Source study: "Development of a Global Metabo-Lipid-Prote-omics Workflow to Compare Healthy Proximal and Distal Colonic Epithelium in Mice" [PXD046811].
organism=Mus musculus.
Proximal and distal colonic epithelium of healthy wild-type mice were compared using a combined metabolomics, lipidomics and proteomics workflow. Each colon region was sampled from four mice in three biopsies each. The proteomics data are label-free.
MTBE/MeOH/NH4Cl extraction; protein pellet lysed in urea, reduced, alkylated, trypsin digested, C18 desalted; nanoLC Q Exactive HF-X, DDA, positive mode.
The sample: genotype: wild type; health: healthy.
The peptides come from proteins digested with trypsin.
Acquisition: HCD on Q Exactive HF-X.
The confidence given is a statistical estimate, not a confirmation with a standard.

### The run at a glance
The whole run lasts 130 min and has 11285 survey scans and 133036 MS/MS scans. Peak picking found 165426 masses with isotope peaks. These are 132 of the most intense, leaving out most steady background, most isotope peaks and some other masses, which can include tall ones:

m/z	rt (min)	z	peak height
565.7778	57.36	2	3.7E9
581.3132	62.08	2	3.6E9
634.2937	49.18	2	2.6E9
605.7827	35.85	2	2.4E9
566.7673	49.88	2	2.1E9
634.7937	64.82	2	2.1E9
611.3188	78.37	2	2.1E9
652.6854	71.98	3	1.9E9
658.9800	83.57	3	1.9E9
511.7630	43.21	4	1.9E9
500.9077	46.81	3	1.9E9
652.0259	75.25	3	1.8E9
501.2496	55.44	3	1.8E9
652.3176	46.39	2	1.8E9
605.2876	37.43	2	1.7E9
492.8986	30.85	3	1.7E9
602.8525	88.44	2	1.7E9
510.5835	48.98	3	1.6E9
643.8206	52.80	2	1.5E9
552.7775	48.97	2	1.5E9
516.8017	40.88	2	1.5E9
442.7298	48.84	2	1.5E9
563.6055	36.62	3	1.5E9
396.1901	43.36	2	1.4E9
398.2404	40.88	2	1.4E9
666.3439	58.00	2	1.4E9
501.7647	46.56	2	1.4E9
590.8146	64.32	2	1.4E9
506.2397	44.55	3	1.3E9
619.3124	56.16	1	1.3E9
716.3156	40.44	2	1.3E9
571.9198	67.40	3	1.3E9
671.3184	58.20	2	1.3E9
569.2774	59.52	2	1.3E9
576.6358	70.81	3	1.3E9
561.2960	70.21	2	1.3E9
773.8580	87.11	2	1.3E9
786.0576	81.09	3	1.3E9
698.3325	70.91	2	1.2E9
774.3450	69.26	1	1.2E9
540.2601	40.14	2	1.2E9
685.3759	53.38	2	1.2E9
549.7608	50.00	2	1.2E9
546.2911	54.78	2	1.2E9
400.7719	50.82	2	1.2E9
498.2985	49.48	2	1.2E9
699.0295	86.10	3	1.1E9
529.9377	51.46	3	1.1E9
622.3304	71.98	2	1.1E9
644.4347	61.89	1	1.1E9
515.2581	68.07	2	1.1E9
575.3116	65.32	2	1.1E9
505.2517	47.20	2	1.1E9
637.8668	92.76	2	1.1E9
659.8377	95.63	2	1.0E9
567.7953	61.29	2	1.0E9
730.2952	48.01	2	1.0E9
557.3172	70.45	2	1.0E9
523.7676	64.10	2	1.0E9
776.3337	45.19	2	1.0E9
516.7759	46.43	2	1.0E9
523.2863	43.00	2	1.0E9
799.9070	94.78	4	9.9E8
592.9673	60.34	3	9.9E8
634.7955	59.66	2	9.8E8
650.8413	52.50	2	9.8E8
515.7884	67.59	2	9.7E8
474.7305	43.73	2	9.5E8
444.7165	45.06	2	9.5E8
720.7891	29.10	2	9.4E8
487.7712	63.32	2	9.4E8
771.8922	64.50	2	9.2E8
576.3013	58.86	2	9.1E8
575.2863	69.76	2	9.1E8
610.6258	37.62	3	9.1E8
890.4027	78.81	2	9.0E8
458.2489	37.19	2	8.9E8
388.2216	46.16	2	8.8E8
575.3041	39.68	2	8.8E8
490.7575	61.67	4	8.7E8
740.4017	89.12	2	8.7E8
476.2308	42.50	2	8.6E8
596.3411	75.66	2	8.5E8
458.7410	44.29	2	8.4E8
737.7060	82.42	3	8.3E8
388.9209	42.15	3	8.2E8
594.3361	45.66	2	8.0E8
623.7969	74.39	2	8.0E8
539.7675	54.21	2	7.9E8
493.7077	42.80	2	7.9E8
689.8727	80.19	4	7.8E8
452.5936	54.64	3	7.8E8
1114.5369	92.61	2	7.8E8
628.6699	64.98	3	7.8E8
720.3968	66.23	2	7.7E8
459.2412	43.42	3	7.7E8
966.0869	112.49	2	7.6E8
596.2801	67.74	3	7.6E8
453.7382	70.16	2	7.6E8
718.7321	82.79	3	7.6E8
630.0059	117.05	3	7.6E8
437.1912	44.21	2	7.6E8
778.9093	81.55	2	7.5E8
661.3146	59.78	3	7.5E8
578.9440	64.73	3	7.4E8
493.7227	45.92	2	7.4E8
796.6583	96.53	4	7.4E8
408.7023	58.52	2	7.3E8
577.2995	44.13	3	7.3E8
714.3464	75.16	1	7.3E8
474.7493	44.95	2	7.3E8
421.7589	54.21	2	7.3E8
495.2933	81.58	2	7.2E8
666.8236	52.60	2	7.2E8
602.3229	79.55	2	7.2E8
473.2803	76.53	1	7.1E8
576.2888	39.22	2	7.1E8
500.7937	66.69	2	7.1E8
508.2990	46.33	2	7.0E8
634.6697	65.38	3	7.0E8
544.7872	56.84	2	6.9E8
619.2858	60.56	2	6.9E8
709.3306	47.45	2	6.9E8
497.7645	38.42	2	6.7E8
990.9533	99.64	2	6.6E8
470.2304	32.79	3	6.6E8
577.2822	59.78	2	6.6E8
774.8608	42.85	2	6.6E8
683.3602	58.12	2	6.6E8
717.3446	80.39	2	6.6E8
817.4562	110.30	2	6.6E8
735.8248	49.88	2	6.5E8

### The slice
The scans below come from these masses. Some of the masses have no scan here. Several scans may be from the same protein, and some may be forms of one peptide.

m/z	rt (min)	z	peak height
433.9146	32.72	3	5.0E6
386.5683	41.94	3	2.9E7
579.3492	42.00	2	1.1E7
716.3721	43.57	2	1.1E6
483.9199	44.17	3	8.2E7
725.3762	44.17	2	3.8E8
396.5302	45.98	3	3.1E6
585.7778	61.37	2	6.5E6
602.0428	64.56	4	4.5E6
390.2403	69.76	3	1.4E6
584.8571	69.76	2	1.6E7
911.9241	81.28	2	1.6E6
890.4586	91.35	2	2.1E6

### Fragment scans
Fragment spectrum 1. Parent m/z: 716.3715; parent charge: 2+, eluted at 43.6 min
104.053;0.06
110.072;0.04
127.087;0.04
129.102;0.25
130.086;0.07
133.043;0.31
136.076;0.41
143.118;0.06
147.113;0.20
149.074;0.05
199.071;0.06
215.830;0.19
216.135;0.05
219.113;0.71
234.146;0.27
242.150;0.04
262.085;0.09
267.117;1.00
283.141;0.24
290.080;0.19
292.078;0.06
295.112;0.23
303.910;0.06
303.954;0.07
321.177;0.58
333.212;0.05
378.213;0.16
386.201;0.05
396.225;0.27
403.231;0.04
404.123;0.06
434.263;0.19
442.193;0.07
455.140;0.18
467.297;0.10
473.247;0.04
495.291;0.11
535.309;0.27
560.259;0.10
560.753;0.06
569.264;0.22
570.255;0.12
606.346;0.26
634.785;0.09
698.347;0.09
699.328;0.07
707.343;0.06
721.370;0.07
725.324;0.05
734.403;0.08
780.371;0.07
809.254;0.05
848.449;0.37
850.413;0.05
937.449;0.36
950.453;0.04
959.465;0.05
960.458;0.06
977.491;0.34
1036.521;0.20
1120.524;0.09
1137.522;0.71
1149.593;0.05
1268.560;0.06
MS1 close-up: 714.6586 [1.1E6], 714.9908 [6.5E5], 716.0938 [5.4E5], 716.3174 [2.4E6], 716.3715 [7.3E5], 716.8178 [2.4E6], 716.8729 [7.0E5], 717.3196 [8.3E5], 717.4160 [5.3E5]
Peptide matches:
1) D[-18.0106]GKLVSESSDVVSK: 80%
Protein: Keratin, type II cytoskeletal 8 (Krt8, P11679) (or a close relative), if the peptide is right
Matched peaks:
y1-H2O 129.102
y1-NH3 130.086
y1 147.113
y2-H2O 216.135
y2 234.146
b3 283.141
y3 333.212
b4-H2O 378.213
b4 396.225
a5 467.297
b5 495.291
y7 721.370
y8 850.413
y9 937.449
y10 1036.521
y11 1149.593

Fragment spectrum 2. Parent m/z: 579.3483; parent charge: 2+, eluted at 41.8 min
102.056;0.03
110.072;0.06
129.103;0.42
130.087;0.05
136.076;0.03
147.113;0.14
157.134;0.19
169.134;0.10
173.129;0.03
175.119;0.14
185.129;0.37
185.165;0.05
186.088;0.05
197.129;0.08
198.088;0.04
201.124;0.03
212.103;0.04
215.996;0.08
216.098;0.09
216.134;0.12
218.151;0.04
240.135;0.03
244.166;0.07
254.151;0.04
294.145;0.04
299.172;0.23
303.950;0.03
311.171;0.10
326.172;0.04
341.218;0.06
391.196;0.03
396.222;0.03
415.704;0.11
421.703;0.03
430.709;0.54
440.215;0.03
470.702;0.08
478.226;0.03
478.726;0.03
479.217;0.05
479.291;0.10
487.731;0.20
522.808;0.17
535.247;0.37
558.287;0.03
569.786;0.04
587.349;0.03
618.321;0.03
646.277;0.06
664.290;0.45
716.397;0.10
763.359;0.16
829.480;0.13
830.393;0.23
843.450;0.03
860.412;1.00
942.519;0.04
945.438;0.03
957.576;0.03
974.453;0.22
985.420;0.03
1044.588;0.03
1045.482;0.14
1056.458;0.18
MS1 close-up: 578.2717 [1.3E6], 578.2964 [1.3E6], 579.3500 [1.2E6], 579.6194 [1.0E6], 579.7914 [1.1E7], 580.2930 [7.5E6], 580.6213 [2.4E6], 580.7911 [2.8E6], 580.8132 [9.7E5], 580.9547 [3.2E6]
Peptide matches:
1) ISKLEQQLAK: 90%
Protein: Coronin-1C (Coro1c, Q9WUM4)
Matched peaks:
imm E 102.056
y1-H2O 129.103
y1-NH3 130.087
y1 147.113
a2 173.129
b2 201.124
y2 218.151
y8²⁺ 479.291
y9²⁺ 522.808
y5 587.349
y6 716.397
y7 829.480
y8 957.576

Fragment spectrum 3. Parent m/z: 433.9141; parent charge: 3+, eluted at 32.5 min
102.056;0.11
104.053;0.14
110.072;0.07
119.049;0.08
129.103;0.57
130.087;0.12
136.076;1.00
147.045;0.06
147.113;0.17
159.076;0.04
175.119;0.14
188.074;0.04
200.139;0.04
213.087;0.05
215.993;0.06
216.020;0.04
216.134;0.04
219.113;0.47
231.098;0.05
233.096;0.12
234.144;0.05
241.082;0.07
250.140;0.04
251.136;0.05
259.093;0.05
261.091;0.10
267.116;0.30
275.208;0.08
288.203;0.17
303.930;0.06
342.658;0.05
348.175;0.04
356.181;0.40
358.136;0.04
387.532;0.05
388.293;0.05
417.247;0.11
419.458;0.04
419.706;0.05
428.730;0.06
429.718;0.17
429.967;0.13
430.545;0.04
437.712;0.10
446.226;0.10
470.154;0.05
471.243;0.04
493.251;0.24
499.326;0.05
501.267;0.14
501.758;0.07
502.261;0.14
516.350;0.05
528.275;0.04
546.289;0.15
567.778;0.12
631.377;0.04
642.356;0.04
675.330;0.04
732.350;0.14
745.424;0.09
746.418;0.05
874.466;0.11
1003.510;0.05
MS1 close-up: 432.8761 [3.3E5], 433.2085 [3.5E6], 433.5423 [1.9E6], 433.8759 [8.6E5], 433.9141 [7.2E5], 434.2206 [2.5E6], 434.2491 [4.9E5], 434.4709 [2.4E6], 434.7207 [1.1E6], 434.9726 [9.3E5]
Peptide matches:
1) EERLQQQLKK: 85%
Matched peaks:
a1 102.056
y1-H2O 129.103
y1-NH3 130.087
y1 147.113
a2 231.098
b2-H2O 241.082
b2 259.093
y2 275.208
y3 388.293
y4-NH3 499.326
y4 516.350
b4 528.275

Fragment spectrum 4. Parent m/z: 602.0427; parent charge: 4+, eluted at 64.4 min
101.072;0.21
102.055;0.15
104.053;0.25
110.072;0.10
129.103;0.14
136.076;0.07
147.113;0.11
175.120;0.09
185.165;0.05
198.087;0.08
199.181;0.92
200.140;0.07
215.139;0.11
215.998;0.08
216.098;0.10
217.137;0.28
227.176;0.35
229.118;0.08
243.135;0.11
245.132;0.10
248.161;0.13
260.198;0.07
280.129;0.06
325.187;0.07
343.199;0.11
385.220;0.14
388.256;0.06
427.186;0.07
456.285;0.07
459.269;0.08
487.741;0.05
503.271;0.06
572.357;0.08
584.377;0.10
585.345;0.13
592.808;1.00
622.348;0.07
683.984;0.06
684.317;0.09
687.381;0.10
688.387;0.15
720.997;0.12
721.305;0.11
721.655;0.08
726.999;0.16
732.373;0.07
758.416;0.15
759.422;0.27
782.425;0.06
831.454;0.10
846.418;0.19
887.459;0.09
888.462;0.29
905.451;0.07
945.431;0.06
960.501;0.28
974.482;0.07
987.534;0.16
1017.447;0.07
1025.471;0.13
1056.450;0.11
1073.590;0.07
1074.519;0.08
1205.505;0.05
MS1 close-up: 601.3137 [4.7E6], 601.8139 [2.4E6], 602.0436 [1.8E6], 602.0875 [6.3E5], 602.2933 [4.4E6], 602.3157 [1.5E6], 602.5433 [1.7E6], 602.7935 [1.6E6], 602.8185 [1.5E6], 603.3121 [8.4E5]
Peptide matches:
1) LLEGEESRLESGMQNM[+15.9949]SIHTK: 90%
Protein: Keratin, type II cytoskeletal 8 (Krt8, P11679) (or a close relative)
Matched peaks:
imm Q 101.072
imm E 102.055
imm M 104.053
imm H 110.072
y1-H2O 129.103
y1 147.113
a2 199.181
b2 227.176
y2 248.161
y3 385.220
y8²⁺ 487.741
y18³⁺ 683.984
y18³⁺ iso1 684.317
y19³⁺ 726.999
y6 732.373
y7 846.418
b17-H2O²⁺ 945.431
y8 974.482
y18²⁺ 1025.471

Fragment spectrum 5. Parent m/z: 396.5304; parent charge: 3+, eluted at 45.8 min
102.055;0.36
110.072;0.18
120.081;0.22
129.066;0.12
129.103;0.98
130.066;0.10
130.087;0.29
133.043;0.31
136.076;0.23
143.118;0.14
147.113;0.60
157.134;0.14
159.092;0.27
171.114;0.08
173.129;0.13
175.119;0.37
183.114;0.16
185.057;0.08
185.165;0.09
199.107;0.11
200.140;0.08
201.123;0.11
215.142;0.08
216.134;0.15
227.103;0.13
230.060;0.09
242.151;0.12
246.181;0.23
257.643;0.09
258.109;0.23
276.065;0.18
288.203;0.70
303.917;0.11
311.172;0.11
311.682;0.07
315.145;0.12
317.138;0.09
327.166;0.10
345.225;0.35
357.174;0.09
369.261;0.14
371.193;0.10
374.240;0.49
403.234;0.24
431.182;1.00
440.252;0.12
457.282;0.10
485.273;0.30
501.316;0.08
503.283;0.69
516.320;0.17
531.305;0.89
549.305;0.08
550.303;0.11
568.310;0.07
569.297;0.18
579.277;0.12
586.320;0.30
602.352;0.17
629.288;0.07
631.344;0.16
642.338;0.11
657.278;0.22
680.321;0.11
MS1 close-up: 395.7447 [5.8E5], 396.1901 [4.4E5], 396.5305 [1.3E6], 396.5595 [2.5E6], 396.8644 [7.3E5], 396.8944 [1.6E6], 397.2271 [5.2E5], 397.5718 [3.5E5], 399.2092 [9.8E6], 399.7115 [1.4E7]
Peptide matches:
1) C[+57.0215]RNPEWGLR: 99%
Protein: Methyltransferase-like 26 (Mettl26, Q9DCS2)
Matched peaks:
imm E 102.055
a1 133.043
imm W 159.092
y1 175.119
y4-NH3²⁺ 257.643
y2 288.203
b2 317.138
y3 345.225
b3 431.182
y4 531.305
a5 629.288
y5-H2O 642.338
b5 657.278
Probable co-eluting peptide: SKLQEVEGAVK, 3+, precursor 396.56. Ions: y1 147.113, b2 216.134, y2 246.181, y4 374.240, y5 503.283, b5 586.320, y6 602.352

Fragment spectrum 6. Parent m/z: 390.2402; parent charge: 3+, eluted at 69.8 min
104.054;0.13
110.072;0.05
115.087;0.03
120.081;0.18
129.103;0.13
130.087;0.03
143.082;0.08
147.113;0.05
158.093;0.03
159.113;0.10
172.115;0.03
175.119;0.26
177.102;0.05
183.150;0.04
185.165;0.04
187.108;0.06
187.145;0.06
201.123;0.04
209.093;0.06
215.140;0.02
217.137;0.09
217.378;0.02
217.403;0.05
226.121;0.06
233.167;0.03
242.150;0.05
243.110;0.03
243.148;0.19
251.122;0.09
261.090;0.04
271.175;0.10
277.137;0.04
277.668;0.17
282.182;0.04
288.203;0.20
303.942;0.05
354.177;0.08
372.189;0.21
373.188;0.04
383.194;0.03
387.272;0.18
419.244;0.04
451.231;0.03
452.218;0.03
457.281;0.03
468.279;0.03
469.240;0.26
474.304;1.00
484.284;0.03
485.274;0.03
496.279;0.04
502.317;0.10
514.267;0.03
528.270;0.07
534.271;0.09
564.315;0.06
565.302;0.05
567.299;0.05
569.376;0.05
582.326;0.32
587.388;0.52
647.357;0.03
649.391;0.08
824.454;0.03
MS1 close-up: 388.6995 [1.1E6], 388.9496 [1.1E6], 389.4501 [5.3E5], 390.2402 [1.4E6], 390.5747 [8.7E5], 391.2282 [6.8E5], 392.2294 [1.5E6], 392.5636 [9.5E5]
Peptide matches:
1) NKEPILSVLR: 99%
Protein: Methyltransferase-like 26 (Mettl26, Q9DCS2)
Matched peaks:
y1-NH3 158.093
int. SV-CO 159.113
y1 175.119
int. SV 187.108
int. LS 201.123
b2-NH3 226.121
b2 243.148
y2-NH3 271.175
y2 288.203
b3-H2O 354.177
b3 372.189
y3 387.272
b4-H2O 451.231
b4-NH3 452.218
y4-NH3 457.281
int. KEPI 468.279
b4 469.240
y4 474.304
b5-H2O 564.315
b5-NH3 565.302
y5-H2O 569.376
b5 582.326
y5 587.388

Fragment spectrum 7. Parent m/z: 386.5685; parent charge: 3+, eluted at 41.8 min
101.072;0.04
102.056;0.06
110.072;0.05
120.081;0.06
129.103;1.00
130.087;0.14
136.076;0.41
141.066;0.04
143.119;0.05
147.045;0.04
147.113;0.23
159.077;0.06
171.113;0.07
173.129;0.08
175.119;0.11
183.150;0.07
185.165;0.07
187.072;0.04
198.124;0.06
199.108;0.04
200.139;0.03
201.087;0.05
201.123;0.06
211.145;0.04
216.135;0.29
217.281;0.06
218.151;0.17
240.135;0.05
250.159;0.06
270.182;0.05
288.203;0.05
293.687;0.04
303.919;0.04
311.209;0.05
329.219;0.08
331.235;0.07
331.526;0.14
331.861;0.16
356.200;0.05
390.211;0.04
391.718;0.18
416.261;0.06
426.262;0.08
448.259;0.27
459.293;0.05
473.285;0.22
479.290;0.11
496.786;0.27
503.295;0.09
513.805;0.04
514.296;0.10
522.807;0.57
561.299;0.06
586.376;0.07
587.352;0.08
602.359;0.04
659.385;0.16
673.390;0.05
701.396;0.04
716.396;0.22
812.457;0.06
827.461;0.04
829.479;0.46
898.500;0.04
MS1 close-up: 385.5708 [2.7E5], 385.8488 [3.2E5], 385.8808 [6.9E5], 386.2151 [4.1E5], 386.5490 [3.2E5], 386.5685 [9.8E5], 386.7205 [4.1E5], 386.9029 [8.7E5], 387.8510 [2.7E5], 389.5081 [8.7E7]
Same neutral mass as scan 2, in a different charge state and at about the same time. The peaks in common include scan 2's b2, y1, y2, y5, y6, y7, y8²⁺ and y9²⁺.
Peptide matches:
1) ISKLEQQLAK: 99%
Protein: Coronin-1C (Coro1c, Q9WUM4)
Matched peaks:
imm Q 101.072
imm E 102.056
y1-H2O 129.103
y1-NH3 130.087
y1 147.113
a2 173.129
y2-H2O 200.139
b2 201.123
y2 218.151
b3-H2O 311.209
b3 329.219
y3 331.235
y4 459.293
y8²⁺ 479.290
y9-H2O²⁺ 513.805
y9-NH3²⁺ 514.296
y9²⁺ 522.807
y5 587.352
y6 716.396
y7-NH3 812.457
b7 827.461
y7 829.479

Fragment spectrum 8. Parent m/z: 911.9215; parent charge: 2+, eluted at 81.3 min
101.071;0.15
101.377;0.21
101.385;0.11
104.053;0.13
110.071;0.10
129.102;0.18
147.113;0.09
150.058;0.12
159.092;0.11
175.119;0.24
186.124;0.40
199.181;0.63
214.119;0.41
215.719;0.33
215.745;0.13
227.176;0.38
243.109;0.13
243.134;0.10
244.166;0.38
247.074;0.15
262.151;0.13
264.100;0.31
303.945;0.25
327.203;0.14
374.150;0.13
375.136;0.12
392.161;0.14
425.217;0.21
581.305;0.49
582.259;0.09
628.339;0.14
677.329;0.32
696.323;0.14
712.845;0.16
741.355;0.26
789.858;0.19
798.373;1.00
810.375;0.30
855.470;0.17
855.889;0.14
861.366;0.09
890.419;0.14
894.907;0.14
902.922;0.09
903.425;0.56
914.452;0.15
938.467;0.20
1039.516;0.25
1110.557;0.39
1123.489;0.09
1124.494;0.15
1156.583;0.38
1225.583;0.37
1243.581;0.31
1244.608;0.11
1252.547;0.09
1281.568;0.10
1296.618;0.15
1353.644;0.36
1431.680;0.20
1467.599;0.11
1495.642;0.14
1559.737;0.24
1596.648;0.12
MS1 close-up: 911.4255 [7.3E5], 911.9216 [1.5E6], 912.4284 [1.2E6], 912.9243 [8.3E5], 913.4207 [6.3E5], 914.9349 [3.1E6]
Compared with scan 4, the neutral mass is about 582.31 Da lighter. Shared peaks include scan 4's b2. Shifted by that mass: that scan's y6 to 150.058 (y1 here), y7 to 264.100 (y2 here), y8 to 392.161 (y3 here).
Peptide matches:
1) LLEGEESRLESGMQNM: 99%
Protein: Keratin, type II cytoskeletal 8 (Krt8, P11679) (or a close relative)
Matched peaks:
imm Q 101.071
imm M 104.053
y1 150.058
a2 199.181
b2 227.176
y2-NH3 247.074
y2 264.100
y3-H2O 374.150
y3-NH3 375.136
y3 392.161
p-H2O²⁺ 902.922
b8 914.452
b10 1156.583
b11-H2O 1225.583
y11 1281.568
b13 1431.680
y13 1467.599
b14 1559.737
y14 1596.648

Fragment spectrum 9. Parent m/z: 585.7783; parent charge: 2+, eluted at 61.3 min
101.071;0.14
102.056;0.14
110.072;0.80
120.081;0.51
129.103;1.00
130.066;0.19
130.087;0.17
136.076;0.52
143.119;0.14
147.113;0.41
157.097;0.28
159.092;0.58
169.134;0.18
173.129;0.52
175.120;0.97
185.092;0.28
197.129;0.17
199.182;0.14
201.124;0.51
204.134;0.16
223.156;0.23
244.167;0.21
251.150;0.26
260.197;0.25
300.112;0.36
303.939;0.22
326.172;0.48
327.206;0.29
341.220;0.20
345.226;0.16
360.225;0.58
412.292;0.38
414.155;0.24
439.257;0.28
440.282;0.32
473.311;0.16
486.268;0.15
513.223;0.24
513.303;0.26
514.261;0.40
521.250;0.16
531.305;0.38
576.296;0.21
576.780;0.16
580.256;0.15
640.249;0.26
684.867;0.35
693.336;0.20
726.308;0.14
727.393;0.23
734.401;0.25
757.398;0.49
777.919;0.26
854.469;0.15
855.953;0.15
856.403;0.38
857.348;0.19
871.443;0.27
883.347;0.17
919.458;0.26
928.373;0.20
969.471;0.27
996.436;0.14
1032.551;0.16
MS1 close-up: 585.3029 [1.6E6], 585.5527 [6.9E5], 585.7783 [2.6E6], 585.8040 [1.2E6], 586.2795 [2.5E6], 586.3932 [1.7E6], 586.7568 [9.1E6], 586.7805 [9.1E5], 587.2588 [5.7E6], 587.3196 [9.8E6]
Relative to scan 5, the neutral mass is about 17.03 Da lighter. The peaks in common include that scan's y1, y3 and y4. Shifted by that mass: scan 5's b2 to 300.112, b3 to 414.155, b5 to 640.249.
Peptide matches:
1) C[+39.9949]RNPEWGLR: 75%
Protein: Methyltransferase-like 26 (Mettl26, Q9DCS2), if the peptide is right
Matched peaks:
imm E 102.056
imm W 159.092
y1 175.120
b2 300.112
y3 345.226
b3 414.155
y4 531.305
p-H2O²⁺ 576.780
b5 640.249
y6 757.398
y7 871.443
b7 883.347
b8 996.436

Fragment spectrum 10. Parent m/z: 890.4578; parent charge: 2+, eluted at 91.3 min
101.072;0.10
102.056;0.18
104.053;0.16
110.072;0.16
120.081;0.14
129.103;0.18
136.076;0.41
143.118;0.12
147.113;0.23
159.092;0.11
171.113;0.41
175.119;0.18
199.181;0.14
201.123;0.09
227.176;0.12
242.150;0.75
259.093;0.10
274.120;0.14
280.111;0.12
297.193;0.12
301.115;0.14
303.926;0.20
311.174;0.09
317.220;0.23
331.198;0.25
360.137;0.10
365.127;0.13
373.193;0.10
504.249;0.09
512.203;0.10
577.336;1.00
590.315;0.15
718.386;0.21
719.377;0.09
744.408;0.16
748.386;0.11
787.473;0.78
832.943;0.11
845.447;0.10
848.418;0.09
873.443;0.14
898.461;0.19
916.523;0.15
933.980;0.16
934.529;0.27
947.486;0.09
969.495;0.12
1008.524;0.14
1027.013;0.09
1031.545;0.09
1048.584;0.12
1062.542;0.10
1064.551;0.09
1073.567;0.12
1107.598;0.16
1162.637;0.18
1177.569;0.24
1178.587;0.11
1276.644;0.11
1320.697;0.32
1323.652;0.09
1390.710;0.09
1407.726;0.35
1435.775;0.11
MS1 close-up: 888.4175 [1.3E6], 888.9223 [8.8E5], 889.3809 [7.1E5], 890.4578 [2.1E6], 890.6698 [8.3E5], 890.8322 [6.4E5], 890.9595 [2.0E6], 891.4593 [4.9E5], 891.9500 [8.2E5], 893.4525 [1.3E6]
Peptide matches:
1) VAAMSGTNNFPLPYGIK: 99%
Protein: Type 2 lactosamine alpha-2,3-sialyltransferase (St3gal6, Q8VIB3)
Matched peaks:
imm M 104.053
imm F 120.081
y1-H2O 129.103
imm Y 136.076
a2 143.118
y1 147.113
b2 171.113
b3 242.150
y3 317.220
b4 373.193
y5 577.336
y7 787.473
y9 1048.584
y10 1162.637
y12 1320.697
y13-NH3 1390.710
y13 1407.726
Probable co-eluting peptide: C[+57.0215]FGFVTYSNVEEADAAMAASPHAVDGNTVELKR, 4+, precursor 889.92. Ions: y1 175.119, b3 365.127, y8 916.523, y9 1031.545, y13 1435.775

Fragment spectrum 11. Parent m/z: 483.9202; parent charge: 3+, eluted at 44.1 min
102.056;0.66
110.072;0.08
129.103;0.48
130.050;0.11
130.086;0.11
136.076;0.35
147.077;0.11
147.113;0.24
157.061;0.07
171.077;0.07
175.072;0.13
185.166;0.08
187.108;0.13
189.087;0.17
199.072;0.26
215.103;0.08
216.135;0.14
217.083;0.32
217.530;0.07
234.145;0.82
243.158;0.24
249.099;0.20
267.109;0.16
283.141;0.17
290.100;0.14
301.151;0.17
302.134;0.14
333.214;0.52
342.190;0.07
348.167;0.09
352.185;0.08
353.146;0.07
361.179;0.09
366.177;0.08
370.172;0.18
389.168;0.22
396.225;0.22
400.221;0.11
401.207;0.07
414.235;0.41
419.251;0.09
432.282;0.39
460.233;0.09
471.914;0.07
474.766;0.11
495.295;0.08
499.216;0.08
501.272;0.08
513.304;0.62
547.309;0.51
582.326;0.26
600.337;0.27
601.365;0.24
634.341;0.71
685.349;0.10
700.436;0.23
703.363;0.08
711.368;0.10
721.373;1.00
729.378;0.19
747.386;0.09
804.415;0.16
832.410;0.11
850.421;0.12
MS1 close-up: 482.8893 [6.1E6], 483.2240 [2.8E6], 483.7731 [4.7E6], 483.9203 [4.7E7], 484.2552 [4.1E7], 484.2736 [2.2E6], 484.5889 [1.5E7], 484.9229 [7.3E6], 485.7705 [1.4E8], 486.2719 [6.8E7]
Peptide matches:
1) DGKLVSESSDVVSK: 99%
Protein: Keratin, type II cytoskeletal 8 (Krt8, P11679) (or a close relative)
Matched peaks:
imm E 102.056
y1-H2O 129.103
y1-NH3 130.086
int. SS-CO 147.077
y1 147.113
int. SS-H2O 157.061
int. SS 175.072
int. VS 187.108
int. SE-CO 189.087
int. SE-H2O 199.072
int. DV 215.103
y2-H2O 216.135
int. SE 217.083
y2 234.145
b3-H2O 283.141
int. SSD 290.100
b3 301.151
int. SDV 302.134
y3 333.214
y7-H2O²⁺ 352.185
int. SSDV 389.168
b4-H2O 396.225
int. SDVV 401.207
b4 414.235
y4 432.282
b5-H2O 495.295
b5 513.304
y5 547.309
b6-H2O 582.326
b6 600.337
y6 634.341
y7-H2O 703.363
b7-H2O 711.368
y7 721.373
b7 729.378
y8-H2O 832.410
y8 850.421

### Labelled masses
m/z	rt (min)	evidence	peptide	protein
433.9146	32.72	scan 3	EERLQQQLKK	-
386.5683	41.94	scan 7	ISKLEQQLAK	Coro1c
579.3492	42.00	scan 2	ISKLEQQLAK	Coro1c
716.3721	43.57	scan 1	D[-18.0106]GKLVSESSDVVSK (uncertain)	Krt8 (or a close relative), if the peptide is right
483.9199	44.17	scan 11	DGKLVSESSDVVSK	Krt8 (or a close relative)
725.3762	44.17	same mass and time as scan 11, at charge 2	DGKLVSESSDVVSK	Krt8 (or a close relative)
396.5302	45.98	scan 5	C[+57.0215]RNPEWGLR	Mettl26
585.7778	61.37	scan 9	C[+39.9949]RNPEWGLR (uncertain)	Mettl26, if the peptide is right
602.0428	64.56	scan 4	LLEGEESRLESGMQNM[+15.9949]SIHTK	Krt8 (or a close relative)
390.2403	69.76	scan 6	NKEPILSVLR	Mettl26
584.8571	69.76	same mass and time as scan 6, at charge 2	NKEPILSVLR	Mettl26
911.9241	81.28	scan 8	LLEGEESRLESGMQNM	Krt8 (or a close relative)
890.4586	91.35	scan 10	VAAMSGTNNFPLPYGIK	St3gal6

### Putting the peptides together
- Scans 4, 8 and 11: 3 peptides of Keratin, type II cytoskeletal 8 (Krt8, P11679). These scans cover residues 400-420 and 477-490 of its 490 residues. Scan 1 may belong here too.
- Scans 5 and 6: 2 peptides of Methyltransferase-like 26 (Mettl26, Q9DCS2). These scans cover residues 10-19 and 162-170 of its 204 residues. Scan 9 may belong here too.